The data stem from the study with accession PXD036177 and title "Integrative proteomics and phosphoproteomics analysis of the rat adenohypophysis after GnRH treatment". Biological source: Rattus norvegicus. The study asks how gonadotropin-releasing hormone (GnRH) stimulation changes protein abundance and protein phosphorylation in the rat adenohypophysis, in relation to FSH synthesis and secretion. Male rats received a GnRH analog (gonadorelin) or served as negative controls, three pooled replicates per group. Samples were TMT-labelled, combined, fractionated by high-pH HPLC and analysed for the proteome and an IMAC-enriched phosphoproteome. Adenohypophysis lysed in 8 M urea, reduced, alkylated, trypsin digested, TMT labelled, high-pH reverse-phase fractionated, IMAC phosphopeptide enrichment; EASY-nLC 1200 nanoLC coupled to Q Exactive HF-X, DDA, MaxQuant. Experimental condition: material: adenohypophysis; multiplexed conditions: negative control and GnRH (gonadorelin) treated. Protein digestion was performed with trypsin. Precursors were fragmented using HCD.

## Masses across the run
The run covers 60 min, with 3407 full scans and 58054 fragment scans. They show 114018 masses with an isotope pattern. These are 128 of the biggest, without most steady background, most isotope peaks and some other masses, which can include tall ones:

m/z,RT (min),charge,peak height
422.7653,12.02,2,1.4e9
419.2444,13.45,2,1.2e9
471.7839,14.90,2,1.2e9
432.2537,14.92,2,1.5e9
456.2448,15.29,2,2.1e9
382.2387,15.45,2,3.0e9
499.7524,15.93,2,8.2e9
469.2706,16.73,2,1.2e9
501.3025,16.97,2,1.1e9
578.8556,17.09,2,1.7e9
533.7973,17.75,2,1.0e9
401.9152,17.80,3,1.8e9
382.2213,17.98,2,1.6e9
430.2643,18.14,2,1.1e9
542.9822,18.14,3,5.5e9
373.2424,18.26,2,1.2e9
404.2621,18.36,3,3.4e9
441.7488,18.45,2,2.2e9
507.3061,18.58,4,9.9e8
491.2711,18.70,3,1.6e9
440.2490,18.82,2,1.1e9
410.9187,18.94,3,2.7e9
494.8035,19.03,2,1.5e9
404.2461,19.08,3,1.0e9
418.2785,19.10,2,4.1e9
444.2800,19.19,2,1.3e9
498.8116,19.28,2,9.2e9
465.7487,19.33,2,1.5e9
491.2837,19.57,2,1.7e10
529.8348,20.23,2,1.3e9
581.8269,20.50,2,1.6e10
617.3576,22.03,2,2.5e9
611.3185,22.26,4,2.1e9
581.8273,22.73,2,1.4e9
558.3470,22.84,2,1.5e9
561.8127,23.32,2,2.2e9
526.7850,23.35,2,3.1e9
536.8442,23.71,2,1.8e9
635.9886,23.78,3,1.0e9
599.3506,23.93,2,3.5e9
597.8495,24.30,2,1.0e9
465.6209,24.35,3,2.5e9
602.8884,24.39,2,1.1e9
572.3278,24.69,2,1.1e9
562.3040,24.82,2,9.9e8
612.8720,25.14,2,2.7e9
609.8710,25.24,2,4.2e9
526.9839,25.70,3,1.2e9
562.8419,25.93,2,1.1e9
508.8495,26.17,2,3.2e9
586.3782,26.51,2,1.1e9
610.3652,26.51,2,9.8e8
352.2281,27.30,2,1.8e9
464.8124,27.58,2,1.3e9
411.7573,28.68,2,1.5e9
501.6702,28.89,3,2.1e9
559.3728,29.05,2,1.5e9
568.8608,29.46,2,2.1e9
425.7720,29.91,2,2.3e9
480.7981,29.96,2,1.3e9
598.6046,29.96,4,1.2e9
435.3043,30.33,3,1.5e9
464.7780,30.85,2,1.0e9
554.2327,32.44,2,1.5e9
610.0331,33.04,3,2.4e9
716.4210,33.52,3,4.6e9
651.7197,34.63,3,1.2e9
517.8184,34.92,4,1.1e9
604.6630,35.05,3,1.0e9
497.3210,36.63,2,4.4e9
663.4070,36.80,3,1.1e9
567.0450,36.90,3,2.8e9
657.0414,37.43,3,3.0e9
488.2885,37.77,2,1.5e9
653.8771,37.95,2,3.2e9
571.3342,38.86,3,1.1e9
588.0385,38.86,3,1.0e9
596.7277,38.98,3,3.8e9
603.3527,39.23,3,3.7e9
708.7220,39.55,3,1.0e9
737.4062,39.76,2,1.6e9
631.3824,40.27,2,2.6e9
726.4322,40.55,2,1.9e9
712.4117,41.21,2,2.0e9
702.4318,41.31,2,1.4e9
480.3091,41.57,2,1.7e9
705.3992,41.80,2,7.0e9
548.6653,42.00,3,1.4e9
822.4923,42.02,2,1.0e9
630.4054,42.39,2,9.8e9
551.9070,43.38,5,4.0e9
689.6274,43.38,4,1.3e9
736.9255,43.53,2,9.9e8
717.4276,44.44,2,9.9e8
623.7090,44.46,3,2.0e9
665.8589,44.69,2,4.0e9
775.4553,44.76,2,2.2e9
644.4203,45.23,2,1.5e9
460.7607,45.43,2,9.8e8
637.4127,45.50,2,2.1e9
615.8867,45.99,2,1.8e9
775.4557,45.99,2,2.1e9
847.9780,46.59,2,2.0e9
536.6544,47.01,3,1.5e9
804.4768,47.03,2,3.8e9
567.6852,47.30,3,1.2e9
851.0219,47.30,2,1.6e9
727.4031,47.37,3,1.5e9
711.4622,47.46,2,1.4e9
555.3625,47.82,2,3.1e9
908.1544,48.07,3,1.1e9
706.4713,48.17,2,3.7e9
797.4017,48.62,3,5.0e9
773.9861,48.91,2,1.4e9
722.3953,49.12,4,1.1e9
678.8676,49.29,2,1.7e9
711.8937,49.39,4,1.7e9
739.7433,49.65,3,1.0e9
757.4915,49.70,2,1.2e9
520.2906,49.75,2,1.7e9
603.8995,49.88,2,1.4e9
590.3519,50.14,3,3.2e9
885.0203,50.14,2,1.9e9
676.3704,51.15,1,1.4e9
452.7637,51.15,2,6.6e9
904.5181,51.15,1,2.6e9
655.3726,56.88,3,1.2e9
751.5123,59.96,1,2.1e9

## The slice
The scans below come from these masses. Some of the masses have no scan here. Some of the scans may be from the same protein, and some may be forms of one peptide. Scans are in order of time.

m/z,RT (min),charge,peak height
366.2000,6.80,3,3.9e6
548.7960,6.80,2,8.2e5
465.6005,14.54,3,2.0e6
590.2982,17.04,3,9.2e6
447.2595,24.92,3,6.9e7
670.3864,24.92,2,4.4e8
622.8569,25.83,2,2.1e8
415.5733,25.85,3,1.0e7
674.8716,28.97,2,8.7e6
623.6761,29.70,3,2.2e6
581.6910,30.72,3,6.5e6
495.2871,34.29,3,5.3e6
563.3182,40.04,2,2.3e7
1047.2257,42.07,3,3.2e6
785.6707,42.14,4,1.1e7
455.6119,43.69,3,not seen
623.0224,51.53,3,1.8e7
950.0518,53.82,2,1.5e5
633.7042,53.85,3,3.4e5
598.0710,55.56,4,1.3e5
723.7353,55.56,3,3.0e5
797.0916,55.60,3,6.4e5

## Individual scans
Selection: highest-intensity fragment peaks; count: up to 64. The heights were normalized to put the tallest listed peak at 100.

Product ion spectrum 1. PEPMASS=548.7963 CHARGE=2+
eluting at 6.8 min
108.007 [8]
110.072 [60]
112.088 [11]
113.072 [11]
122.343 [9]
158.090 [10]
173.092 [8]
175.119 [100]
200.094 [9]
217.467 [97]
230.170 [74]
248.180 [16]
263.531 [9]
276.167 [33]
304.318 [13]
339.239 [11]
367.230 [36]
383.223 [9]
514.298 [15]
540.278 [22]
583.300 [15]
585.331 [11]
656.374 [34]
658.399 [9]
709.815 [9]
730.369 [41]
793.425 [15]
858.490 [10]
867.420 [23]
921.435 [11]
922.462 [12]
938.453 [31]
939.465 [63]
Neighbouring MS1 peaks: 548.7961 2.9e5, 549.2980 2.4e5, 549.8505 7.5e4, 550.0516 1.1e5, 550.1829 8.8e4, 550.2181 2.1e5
Peptide call: (tmt)-HFAAHER
Confidence: 99%
Competing matches: none close
From: Coiled-coil domain containing 149 (Ccdc149, A0A8I6ARX4)
Ion assignments: 110.072 -> imm(H) | 112.088 -> imm(R-NH3) | 158.090 -> y1-NH3 | 175.119 -> y1 | 230.170 -> tag ion | 339.239 -> a1 | 367.230 -> b1 | 514.298 -> b2 | 540.278 -> precursor-NH3(2+) | 583.300 -> y5 | 585.331 -> b3 | 656.374 -> b4 | 730.369 -> y6 | 793.425 -> b5 | 922.462 -> b6

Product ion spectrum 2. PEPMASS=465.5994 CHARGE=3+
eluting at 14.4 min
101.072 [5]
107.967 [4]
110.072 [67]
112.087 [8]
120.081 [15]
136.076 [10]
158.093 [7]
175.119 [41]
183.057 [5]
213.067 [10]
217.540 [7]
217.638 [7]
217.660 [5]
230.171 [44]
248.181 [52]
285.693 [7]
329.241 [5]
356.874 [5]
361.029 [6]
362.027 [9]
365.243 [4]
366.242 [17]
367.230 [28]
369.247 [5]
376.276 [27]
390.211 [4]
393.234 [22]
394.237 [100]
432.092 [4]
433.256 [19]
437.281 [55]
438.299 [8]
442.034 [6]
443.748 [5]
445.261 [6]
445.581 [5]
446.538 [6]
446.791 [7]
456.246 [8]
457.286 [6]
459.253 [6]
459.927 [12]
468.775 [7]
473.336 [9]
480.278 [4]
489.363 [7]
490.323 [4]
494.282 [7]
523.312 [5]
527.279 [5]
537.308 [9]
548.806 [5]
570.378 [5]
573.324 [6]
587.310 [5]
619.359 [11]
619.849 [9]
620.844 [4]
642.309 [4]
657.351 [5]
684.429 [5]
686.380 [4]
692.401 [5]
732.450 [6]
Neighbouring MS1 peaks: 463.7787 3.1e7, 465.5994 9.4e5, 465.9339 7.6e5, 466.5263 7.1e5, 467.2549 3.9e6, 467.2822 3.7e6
Peptide call: (tmt)-RPPEVQHFR
Confidence: 98%
Competing matches: none close
From: Euchromatic histone lysine methyltransferase 2 (Ehmt2, A0ABK0L391)
Ion assignments: 101.072 -> imm(Q) | 110.072 -> imm(H) | 112.087 -> imm(R-NH3) | 120.081 -> imm(F) | 158.093 -> y1-NH3 | 175.119 -> y1 | 230.171 -> tag ion | 459.253 -> y3 | 459.927 -> precursor-NH3(3+) | 468.775 -> b6(2+) | 537.308 -> b7(2+) | 587.310 -> y4 | 686.380 -> y5 | 692.401 -> b4-NH3

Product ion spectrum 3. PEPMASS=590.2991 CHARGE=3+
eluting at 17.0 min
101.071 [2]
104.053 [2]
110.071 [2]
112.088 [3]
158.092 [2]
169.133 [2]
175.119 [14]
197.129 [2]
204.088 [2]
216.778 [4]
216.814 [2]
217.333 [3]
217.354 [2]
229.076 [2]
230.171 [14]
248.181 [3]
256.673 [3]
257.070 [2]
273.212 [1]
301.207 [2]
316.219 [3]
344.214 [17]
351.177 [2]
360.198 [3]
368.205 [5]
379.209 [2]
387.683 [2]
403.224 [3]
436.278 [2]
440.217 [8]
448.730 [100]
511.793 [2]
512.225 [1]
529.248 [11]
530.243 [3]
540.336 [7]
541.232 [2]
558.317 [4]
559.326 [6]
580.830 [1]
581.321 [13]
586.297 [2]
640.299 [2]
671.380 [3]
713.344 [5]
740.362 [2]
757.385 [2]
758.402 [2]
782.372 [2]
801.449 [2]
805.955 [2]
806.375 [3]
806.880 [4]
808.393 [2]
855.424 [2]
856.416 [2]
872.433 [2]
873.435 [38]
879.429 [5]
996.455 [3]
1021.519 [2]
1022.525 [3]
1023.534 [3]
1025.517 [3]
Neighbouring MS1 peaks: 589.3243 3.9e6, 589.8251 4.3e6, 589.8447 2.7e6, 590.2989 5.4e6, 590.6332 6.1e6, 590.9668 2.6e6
Peptide call: not identified

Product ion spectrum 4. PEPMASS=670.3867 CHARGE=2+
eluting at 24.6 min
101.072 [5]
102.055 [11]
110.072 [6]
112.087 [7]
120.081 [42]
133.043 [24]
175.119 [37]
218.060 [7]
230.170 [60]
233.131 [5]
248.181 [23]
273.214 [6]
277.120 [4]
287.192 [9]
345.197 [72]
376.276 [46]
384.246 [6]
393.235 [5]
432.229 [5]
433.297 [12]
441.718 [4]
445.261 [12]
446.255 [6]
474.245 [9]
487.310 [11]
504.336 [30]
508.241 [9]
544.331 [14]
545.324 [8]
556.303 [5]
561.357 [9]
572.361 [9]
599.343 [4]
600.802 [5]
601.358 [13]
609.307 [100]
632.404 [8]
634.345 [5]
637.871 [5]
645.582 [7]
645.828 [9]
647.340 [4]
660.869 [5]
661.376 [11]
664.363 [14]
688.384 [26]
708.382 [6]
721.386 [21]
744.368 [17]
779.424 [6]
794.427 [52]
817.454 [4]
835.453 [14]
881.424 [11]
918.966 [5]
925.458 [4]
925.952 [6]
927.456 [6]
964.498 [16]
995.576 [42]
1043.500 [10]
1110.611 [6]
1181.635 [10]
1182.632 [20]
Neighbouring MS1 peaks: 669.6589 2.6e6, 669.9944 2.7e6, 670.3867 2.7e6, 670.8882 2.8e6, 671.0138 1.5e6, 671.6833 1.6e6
Peptide call: (tmt)-DSLYAQGK(tmt)
Confidence: 99%
Competing matches: none close
From: Large ribosomal subunit protein eL42 (Rpl36a, P83883)
Ion assignments: 101.072 -> imm(Q) | 230.170 -> tag ion | 345.197 -> b1 | 376.276 -> y1 | 432.229 -> b2 | 433.297 -> y2 | 446.255 -> y6-NH3(2+) | 544.331 -> y3-NH3 | 561.357 -> y3 | 632.404 -> y4 | 661.376 -> precursor-H2O(2+) | 708.382 -> b4 | 779.424 -> b5 | 964.498 -> b7 | 995.576 -> y7

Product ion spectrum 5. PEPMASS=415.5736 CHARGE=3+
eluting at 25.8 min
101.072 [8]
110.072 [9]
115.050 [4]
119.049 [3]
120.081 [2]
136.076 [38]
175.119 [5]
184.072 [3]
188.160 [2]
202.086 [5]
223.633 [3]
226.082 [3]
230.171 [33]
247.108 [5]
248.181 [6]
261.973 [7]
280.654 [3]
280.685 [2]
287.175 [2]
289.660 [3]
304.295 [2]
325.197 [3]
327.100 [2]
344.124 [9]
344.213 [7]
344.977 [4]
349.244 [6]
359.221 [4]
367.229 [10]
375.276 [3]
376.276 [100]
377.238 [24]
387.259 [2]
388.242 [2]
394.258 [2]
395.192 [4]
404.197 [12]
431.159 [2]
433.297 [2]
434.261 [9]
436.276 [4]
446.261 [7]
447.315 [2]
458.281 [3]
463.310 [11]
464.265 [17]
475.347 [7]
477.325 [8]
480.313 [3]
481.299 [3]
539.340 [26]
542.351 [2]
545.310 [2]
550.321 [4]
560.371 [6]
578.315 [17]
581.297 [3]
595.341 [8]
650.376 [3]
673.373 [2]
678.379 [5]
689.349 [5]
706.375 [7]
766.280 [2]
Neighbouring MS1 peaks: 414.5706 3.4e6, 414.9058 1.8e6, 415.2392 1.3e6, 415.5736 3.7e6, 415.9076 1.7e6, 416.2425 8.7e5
Peptide call: (tmt)-NYAGAYK(tmt)
Confidence: 85%
Competing matches: something unlisted - 15%
From: RCG20339, isoform CRA_b (Tstd1, A6JFZ7)
Ion assignments: 136.076 -> imm(Y) | 230.171 -> tag ion | 344.213 -> b1 | 376.276 -> y1 | 539.340 -> y2 | 550.321 -> a3 | 578.315 -> b3 | 650.376 -> y4-NH3 | 678.379 -> a5 | 689.349 -> b5-NH3 | 706.375 -> b5

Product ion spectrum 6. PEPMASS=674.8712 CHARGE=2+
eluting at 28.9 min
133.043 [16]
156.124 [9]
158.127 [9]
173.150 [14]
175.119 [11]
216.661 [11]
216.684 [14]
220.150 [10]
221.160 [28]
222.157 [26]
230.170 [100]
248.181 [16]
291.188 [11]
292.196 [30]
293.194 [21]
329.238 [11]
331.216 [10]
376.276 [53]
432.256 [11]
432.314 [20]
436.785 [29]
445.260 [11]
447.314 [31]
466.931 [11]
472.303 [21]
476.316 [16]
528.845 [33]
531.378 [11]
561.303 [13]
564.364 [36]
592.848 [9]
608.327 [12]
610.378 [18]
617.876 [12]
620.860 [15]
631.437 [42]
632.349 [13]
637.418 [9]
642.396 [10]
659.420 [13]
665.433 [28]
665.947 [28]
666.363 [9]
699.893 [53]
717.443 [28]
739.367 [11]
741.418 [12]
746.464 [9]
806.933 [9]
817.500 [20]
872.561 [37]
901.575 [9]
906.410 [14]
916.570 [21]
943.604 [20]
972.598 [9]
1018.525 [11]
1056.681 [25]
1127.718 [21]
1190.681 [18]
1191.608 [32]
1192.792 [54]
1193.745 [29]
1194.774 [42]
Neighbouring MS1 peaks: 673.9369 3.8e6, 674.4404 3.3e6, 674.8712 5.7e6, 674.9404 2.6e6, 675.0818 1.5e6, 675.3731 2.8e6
Peptide call: (tmt)-TNYMYAK(tmt)
Confidence: 90%
Competing matches: none close
From: Neuronal pentraxin-1 (Nptx1, P47971)
Ion assignments: 230.170 -> tag ion | 331.216 -> b1 | 376.276 -> y1 | 445.260 -> b2 | 447.314 -> y2 | 608.327 -> b3 | 610.378 -> y3 | 666.363 -> precursor-NH3(2+) | 739.367 -> b4 | 741.418 -> y4 | 1018.525 -> y6

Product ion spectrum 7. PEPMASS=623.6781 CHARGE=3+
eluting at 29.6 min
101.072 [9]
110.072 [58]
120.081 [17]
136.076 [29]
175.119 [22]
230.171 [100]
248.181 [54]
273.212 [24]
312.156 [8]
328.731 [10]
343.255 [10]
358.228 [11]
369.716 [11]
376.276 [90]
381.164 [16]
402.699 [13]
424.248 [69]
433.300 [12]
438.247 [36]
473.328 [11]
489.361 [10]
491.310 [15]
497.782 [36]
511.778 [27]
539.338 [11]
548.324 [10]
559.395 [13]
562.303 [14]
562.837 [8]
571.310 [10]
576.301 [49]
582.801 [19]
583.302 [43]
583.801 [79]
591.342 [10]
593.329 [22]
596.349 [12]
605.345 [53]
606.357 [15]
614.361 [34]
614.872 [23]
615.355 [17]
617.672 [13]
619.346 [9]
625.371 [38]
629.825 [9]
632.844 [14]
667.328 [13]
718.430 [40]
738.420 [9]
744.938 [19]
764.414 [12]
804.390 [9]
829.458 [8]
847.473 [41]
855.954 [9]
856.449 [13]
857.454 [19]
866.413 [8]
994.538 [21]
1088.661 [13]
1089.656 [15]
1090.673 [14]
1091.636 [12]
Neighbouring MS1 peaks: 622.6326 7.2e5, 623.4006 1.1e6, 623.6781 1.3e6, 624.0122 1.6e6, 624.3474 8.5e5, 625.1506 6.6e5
Peptide call: (tmt)-C(triox)K(tmt)HFELGGDK(tmt)
Confidence: 90%
Competing matches: none close
From: Large ribosomal subunit protein eL42 (Rpl36a, P83883)
Ion assignments: 110.072 -> imm(H) | 120.081 -> imm(F) | 230.171 -> tag ion | 369.716 -> b2(2+) | 376.276 -> y1 | 381.164 -> b1 | 438.247 -> b3(2+) | 491.310 -> y2 | 497.782 -> y7(2+) | 511.778 -> b4(2+) | 548.324 -> y3 | 576.301 -> b5(2+) | 605.345 -> y4 | 617.672 -> precursor-H2O(3+) | 632.844 -> b6(2+) | 718.430 -> y5 | 738.420 -> b2 | 744.938 -> y9(2+) | 829.458 -> y6-H2O | 847.473 -> y6 | 994.538 -> y7

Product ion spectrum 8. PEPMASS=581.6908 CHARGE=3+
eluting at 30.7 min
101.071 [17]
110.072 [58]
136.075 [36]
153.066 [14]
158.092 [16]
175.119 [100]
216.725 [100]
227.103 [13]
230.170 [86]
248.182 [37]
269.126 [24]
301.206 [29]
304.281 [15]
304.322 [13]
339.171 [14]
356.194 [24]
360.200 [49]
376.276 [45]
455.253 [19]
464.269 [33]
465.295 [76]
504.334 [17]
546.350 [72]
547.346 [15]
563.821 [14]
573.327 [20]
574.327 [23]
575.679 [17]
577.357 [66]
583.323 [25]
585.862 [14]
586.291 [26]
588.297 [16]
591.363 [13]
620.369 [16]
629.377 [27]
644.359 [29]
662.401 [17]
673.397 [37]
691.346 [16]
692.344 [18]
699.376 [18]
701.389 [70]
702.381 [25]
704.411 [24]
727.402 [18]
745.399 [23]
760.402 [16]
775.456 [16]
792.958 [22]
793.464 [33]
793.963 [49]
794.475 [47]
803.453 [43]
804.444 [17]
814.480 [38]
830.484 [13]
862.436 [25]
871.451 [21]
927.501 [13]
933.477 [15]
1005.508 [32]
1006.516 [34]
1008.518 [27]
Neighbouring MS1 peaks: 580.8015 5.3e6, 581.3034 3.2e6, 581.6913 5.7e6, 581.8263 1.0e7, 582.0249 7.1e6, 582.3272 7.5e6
Peptide call: (tmt)-QK(tmt)VDLQSLPTR
Confidence: 70%
Competing matches: something unlisted - 30%
From: Protein dpy-30 homolog (Dpy30, Q8K3E7), if the peptide is right
Ion assignments: 101.071 -> imm(Q) | 158.092 -> y1-NH3 | 175.119 -> y1 | 230.170 -> tag ion | 356.194 -> y3-NH3 | 465.295 -> b4(2+) | 573.327 -> y5 | 575.679 -> precursor-H2O(3+) | 577.357 -> b6-NH3(2+) | 585.862 -> b6(2+) | 620.369 -> b7-H2O(2+) | 629.377 -> b7(2+) | 701.389 -> y6 | 814.480 -> y7

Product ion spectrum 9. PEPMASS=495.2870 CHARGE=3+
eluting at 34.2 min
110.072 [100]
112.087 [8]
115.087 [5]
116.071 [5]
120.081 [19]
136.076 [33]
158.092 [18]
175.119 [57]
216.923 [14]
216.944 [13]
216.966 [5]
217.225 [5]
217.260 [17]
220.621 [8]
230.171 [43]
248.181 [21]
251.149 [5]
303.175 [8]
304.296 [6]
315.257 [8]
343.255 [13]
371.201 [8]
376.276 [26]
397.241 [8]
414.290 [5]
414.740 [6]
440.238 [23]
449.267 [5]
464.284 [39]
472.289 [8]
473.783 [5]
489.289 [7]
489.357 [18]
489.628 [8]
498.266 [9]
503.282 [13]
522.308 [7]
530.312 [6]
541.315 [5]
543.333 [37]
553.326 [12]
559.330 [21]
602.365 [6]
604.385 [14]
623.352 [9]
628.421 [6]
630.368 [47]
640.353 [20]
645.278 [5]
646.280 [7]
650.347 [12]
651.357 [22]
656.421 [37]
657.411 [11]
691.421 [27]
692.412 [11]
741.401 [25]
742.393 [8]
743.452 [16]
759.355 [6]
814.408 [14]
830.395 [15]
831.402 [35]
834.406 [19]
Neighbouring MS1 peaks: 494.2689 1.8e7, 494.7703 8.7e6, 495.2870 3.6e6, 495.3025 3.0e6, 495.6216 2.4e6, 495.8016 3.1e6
Peptide call: (tmt)-IESALTSLHQR
Confidence: 99%
Competing matches: none close
From: Neuronal pentraxin-1 (Nptx1, P47971)
Ion assignments: 110.072 -> imm(H) | 112.087 -> imm(R-NH3) | 158.092 -> y1-NH3 | 175.119 -> y1 | 220.621 -> y3(2+) | 230.171 -> tag ion | 303.175 -> y2 | 315.257 -> a1 | 343.255 -> b1 | 371.201 -> y6(2+) | 440.238 -> y3 | 498.266 -> y9-NH3(2+) | 541.315 -> b3-H2O | 553.326 -> y4 | 559.330 -> b3 | 630.368 -> b4 | 640.353 -> y5 | 741.401 -> y6 | 743.452 -> b5
Probably mixed in: (tmt)-LAELHSDLK(tmt) (3+, m/z 495.30): 376.276 -> y1 | 414.290 -> b2 | 489.357 -> y2 | 543.333 -> b3 | 604.385 -> y3 | 656.421 -> b4 | 691.421 -> y4

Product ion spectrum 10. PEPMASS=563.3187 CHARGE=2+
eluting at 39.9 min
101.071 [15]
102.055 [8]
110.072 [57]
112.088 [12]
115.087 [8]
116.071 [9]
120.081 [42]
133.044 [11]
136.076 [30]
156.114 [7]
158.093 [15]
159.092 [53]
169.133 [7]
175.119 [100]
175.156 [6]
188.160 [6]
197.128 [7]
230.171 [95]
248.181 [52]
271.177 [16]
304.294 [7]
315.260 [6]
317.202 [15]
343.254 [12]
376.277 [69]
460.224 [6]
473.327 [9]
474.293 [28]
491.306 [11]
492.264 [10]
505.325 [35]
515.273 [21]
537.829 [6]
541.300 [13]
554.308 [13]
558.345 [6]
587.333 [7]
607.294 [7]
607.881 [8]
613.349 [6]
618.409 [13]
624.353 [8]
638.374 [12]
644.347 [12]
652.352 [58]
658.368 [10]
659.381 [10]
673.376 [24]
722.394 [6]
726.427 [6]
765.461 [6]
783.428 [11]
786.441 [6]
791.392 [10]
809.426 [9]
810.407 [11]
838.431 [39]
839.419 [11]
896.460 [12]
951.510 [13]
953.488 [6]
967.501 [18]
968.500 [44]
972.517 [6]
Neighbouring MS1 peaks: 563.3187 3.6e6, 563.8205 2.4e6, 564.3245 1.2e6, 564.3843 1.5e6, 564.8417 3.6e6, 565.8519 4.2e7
Peptide call: (tmt)-SSTFWLR
Confidence: 99%
Competing matches: none close
From: Mitochondrial Rho GTPase (Rhot1, A1L1L6)
Ion assignments: 112.088 -> imm(R-NH3) | 120.081 -> imm(F) | 158.093 -> y1-NH3 | 159.092 -> imm(W) | 175.119 -> y1 | 230.171 -> tag ion | 271.177 -> y2-NH3 | 317.202 -> b1 | 554.308 -> precursor-H2O(2+) | 624.353 -> a4 | 652.352 -> b4 | 722.394 -> y5 | 809.426 -> y6 | 838.431 -> b5 | 951.510 -> b6

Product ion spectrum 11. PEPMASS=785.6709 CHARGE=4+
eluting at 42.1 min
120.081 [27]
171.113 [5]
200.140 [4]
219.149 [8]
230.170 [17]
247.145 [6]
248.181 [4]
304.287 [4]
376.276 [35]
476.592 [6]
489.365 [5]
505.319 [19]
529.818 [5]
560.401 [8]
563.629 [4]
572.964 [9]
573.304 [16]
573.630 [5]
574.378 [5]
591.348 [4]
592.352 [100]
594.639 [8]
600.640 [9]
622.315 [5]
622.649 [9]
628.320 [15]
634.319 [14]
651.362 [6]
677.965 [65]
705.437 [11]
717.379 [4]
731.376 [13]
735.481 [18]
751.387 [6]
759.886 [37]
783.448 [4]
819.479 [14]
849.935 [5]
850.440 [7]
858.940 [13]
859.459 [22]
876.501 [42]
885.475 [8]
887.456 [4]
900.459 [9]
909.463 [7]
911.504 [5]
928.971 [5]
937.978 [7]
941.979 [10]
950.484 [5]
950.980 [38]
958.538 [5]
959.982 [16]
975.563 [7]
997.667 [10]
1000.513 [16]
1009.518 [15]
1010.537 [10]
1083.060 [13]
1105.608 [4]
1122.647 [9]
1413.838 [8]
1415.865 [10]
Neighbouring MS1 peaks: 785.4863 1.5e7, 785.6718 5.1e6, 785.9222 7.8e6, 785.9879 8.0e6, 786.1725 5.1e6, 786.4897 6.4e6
Peptide call: (tmt)-LK(tmt)ENDENC(cam)GPTTTVFVGNISEK(tmt)
Confidence: 99%
Competing matches: none close
From: RNA-binding protein 25 (Rbm25, A0A8I6GMR5)
Ion assignments: 120.081 -> imm(F) | 219.149 -> int(VF-CO) | 230.170 -> tag ion | 247.145 -> int(VF) | 376.276 -> y1 | 505.319 -> y2 | 529.818 -> b5(2+) | 592.352 -> y3 | 651.362 -> b7(2+) | 705.437 -> y4 | 731.376 -> b8(2+) | 759.886 -> b9(2+) | 819.479 -> y5 | 849.935 -> b11-H2O(2+) | 850.440 -> b11-H2O(2+)+i | 858.940 -> b11(2+) | 876.501 -> y6 | 900.459 -> b12-H2O(2+) | 909.463 -> b12(2+) | 950.980 -> b13-H2O(2+) | 958.538 -> y7-NH3 | 959.982 -> b13(2+) | 975.563 -> y7 | 1000.513 -> b14-H2O(2+) | 1009.518 -> b14(2+) | 1083.060 -> b15(2+) | 1105.608 -> y8-NH3 | 1122.647 -> y8

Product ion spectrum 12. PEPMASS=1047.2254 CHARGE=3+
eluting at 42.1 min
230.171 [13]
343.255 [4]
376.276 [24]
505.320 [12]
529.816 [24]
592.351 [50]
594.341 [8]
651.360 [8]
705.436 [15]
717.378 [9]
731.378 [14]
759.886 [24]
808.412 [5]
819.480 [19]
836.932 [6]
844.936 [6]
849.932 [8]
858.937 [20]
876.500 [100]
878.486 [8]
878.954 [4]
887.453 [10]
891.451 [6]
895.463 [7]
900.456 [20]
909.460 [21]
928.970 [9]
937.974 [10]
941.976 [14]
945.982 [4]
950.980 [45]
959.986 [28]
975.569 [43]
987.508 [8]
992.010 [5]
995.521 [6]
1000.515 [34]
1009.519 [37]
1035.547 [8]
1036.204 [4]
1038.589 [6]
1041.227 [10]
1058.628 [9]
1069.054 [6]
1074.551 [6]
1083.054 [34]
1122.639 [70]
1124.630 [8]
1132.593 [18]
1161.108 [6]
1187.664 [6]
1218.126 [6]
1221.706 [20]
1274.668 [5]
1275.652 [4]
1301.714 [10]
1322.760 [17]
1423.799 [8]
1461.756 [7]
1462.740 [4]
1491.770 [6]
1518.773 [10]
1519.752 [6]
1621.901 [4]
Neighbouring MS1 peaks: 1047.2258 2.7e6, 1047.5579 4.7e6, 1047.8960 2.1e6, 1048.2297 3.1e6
The same neutral mass as scan 11, in a different charge state and at about the same time. The peaks in common include scan 11's y1, y2, y3, y4, y5, y6, y7 and y8.
Peptide call: (tmt)-LK(tmt)ENDENC(cam)GPTTTVFVGNISEK(tmt)
Confidence: 99%
Competing matches: none close
From: RNA-binding protein 25 (Rbm25, A0A8I6GMR5)
Ion assignments: 230.171 -> tag ion | 343.255 -> b1 | 376.276 -> y1 | 505.320 -> y2 | 529.816 -> b5(2+) | 592.351 -> y3 | 594.341 -> b6(2+) | 651.360 -> b7(2+) | 705.436 -> y4 | 731.378 -> b8(2+) | 759.886 -> b9(2+) | 808.412 -> b10(2+) | 819.480 -> y5 | 849.932 -> b11-H2O(2+) | 858.937 -> b11(2+) | 876.500 -> y6 | 900.456 -> b12-H2O(2+) | 909.460 -> b12(2+) | 950.980 -> b13-H2O(2+) | 959.986 -> b13(2+) | 975.569 -> y7 | 1000.515 -> b14-H2O(2+) | 1009.519 -> b14(2+) | 1041.227 -> precursor-H2O(3+) | 1058.628 -> b5 | 1074.551 -> b15-NH3(2+) | 1083.054 -> b15(2+) | 1122.639 -> y8 | 1132.593 -> b16(2+) | 1161.108 -> b17(2+) | 1187.664 -> b6 | 1218.126 -> b18(2+) | 1221.706 -> y9 | 1274.668 -> b19(2+) | 1301.714 -> b7 | 1322.760 -> y10 | 1423.799 -> y11 | 1461.756 -> b8 | 1518.773 -> b9 | 1621.901 -> y13

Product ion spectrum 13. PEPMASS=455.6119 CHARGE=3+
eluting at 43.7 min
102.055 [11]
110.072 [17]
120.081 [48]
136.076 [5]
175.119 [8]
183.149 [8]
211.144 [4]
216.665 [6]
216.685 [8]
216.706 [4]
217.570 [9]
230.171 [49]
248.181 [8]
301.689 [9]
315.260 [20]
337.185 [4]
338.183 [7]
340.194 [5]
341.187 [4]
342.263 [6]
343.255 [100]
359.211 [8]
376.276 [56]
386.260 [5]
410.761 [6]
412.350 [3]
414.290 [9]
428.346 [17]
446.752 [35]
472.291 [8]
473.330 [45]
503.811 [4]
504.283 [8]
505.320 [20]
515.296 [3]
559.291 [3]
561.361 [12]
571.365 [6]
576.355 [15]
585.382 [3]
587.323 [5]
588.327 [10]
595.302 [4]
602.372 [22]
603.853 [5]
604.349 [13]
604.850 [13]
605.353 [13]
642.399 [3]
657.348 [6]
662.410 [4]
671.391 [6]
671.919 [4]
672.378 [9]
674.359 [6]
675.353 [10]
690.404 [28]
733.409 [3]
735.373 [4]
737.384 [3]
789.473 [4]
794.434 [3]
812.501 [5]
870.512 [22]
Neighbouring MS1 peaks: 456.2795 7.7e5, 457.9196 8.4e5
Peptide call: (tmt)-LAFEVAEK(tmt)
Confidence: 99%
Competing matches: none close
From: MICAL-like protein 1 (Micall1, D3ZQL6)
Ion assignments: 102.055 -> imm(E) | 120.081 -> imm(F) | 230.171 -> tag ion | 315.260 -> a1 | 343.255 -> b1 | 376.276 -> y1 | 414.290 -> b2 | 505.320 -> y2 | 561.361 -> b3 | 576.355 -> y3 | 662.410 -> a4 | 690.404 -> b4 | 789.473 -> b5

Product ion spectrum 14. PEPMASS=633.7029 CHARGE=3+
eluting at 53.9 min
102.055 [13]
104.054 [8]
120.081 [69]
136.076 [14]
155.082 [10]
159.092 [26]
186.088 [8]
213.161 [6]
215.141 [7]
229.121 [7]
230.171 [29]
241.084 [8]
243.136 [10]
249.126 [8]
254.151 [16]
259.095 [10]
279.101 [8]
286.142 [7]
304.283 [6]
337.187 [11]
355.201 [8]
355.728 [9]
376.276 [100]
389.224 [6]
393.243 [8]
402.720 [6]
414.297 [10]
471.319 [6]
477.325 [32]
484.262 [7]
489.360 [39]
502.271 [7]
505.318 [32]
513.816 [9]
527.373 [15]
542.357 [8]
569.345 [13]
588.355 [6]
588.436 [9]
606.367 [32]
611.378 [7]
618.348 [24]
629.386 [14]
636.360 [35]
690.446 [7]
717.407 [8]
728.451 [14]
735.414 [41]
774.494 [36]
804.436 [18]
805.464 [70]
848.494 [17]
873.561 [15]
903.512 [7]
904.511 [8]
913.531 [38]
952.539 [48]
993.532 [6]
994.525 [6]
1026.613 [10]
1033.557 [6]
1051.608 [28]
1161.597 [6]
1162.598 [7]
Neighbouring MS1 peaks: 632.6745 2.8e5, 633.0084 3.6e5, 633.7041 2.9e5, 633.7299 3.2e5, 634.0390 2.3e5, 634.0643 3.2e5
Peptide call: (tmt)-LALYDFVIEETK(tmt)
Confidence: 99%
Competing matches: none close
From: Small nuclear ribonucleoprotein U11/U12 subunit 48 (Snrnp48, A0A8I6A3E2)
Ion assignments: 102.055 -> imm(E) | 120.081 -> imm(F) | 136.076 -> imm(Y) | 213.161 -> int(VI) | 215.141 -> int(IE-CO) | 230.171 -> tag ion | 241.084 -> int(EE-H2O) | 243.136 -> int(IE) | 259.095 -> int(EE) | 279.101 -> int(YD) | 376.276 -> y1 | 414.297 -> b2 | 477.325 -> y2 | 527.373 -> b3 | 588.355 -> y3-H2O | 606.367 -> y3 | 690.446 -> b4 | 717.407 -> y4-H2O | 735.414 -> y4 | 805.464 -> b5 | 848.494 -> y5 | 952.539 -> b6 | 1051.608 -> b7
Probably mixed in: (tmt)-ALQSVGQIVGEVLK(tmt) (3+, m/z 633.73): 489.360 -> y2 | 629.386 -> b4 | 728.451 -> b5 | 774.494 -> y5 | 873.561 -> y6 | 913.531 -> b7 | 1026.613 -> b8

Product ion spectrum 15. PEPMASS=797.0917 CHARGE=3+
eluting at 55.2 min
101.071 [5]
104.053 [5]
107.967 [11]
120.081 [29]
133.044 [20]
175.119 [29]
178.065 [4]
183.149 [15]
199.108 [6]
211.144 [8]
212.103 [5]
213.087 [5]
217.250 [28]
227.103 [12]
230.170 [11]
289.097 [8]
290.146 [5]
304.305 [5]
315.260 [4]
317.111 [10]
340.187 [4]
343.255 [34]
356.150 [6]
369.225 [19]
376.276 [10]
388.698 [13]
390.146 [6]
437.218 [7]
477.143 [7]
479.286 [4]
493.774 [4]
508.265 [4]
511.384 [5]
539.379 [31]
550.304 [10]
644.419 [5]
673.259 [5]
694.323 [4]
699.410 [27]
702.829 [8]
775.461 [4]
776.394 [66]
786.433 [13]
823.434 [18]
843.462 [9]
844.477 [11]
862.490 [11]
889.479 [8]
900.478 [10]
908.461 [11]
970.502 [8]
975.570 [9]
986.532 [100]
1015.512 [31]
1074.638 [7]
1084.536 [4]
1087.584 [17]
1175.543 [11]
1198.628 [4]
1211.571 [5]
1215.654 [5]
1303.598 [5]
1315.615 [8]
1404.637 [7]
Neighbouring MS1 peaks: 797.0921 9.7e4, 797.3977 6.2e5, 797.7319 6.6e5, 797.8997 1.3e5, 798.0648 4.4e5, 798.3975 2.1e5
Peptide call: (tmt)-TSLIMSLVSEEFPEEVPPR
Confidence: 99%
Competing matches: none close
From: Mitochondrial Rho GTPase (Rhot1, A1L1L6)
Ion assignments: 104.053 -> imm(M) | 120.081 -> imm(F) | 175.119 -> y1 | 230.170 -> tag ion | 369.225 -> y3 | 644.419 -> b4 | 775.461 -> b5 | 823.434 -> y7 | 844.477 -> b6-H2O | 862.490 -> b6 | 970.502 -> y8 | 975.570 -> b7 | 1074.638 -> b8 | 1211.571 -> y10-NH3 | 1315.615 -> y11

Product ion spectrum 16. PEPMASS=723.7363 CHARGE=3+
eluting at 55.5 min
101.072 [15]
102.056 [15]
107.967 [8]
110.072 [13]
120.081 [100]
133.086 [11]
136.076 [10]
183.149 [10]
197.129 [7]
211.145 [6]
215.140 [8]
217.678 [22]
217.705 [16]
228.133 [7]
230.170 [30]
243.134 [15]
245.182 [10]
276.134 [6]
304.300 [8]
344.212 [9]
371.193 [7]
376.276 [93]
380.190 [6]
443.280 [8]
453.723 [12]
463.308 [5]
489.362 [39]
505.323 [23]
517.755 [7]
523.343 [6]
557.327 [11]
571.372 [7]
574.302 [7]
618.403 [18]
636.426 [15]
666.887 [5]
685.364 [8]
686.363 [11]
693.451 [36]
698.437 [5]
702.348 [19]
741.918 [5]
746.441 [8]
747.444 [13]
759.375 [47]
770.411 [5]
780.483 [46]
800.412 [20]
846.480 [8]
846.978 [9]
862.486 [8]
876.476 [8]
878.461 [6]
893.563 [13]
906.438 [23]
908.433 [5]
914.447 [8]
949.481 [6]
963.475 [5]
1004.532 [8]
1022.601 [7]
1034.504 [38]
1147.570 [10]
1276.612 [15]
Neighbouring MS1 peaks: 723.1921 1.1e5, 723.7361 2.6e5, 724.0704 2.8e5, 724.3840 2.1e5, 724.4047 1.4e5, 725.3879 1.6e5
Peptide call: (tmt)-DDLEGFQLEISGFLK(tmt)
Confidence: 99%
Competing matches: none close
From: Family with sequence similarity 98, member B (Fam98b, D4AE02)
Ion assignments: 101.072 -> imm(Q) | 102.056 -> imm(E) | 120.081 -> imm(F) | 215.140 -> int(LE-CO) | 230.170 -> tag ion | 243.134 -> int(LE) | 245.182 -> y2(2+) | 276.134 -> int(FQ) | 371.193 -> int(QLE) | 376.276 -> y1 | 489.362 -> y2 | 636.426 -> y3 | 693.451 -> y4 | 702.348 -> b4 | 759.375 -> b5 | 780.483 -> y5 | 846.480 -> y13-H2O(2+) | 846.978 -> y13-NH3(2+) | 893.563 -> y6 | 906.438 -> b6 | 1022.601 -> y7 | 1034.504 -> b7 | 1147.570 -> b8 | 1276.612 -> b9

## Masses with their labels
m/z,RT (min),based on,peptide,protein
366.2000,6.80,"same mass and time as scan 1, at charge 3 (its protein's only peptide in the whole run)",(tmt)-HFAAHER,Ccdc149 (rests on one peptide)
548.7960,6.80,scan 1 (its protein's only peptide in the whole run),(tmt)-HFAAHER,Ccdc149 (rests on one peptide)
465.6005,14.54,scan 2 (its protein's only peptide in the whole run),(tmt)-RPPEVQHFR,Ehmt2 (rests on one peptide)
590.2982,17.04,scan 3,unknown,-
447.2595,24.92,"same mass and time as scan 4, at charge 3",(tmt)-DSLYAQGK(tmt),Rpl36a
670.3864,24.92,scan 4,(tmt)-DSLYAQGK(tmt),Rpl36a
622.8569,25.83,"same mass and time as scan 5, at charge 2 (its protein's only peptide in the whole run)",(tmt)-NYAGAYK(tmt),Tstd1 (rests on one peptide)
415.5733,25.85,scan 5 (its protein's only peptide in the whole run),(tmt)-NYAGAYK(tmt),Tstd1 (rests on one peptide)
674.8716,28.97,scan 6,(tmt)-TNYMYAK(tmt),Nptx1
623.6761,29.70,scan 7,(tmt)-C(triox)K(tmt)HFELGGDK(tmt),Rpl36a
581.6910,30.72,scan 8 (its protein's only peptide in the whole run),(tmt)-QK(tmt)VDLQSLPTR (uncertain),"Dpy30, if the peptide is right (rests on one peptide)"
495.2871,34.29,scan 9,(tmt)-IESALTSLHQR,Nptx1
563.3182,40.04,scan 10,(tmt)-SSTFWLR,Rhot1
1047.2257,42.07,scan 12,(tmt)-LK(tmt)ENDENC(cam)GPTTTVFVGNISEK(tmt),Rbm25
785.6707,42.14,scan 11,(tmt)-LK(tmt)ENDENC(cam)GPTTTVFVGNISEK(tmt),Rbm25
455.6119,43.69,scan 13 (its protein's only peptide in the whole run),(tmt)-LAFEVAEK(tmt),Micall1 (rests on one peptide)
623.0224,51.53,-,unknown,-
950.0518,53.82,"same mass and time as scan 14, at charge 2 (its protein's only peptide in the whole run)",(tmt)-LALYDFVIEETK(tmt),Snrnp48 (rests on one peptide)
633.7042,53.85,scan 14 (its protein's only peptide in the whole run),(tmt)-LALYDFVIEETK(tmt),Snrnp48 (rests on one peptide)
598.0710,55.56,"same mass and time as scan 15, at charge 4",(tmt)-TSLIMSLVSEEFPEEVPPR,Rhot1
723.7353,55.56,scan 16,(tmt)-DDLEGFQLEISGFLK(tmt),Fam98b
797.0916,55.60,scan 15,(tmt)-TSLIMSLVSEEFPEEVPPR,Rhot1

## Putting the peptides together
- Scans 4 and 7: 2 peptides of Large ribosomal subunit protein eL42 (Rpl36a, P83883). These scans cover residues 31-38 and 88-97 of its 106 residues.
- Scans 6 and 9: 2 peptides of Neuronal pentraxin-1 (Nptx1, P47971). These scans cover residues 201-211 and 236-242 of its 432 residues.
- Scans 10 and 15: 2 peptides of Mitochondrial Rho GTPase (Rhot1, A1L1L6). These scans cover residues 31-49 and 602-608 of its 631 residues.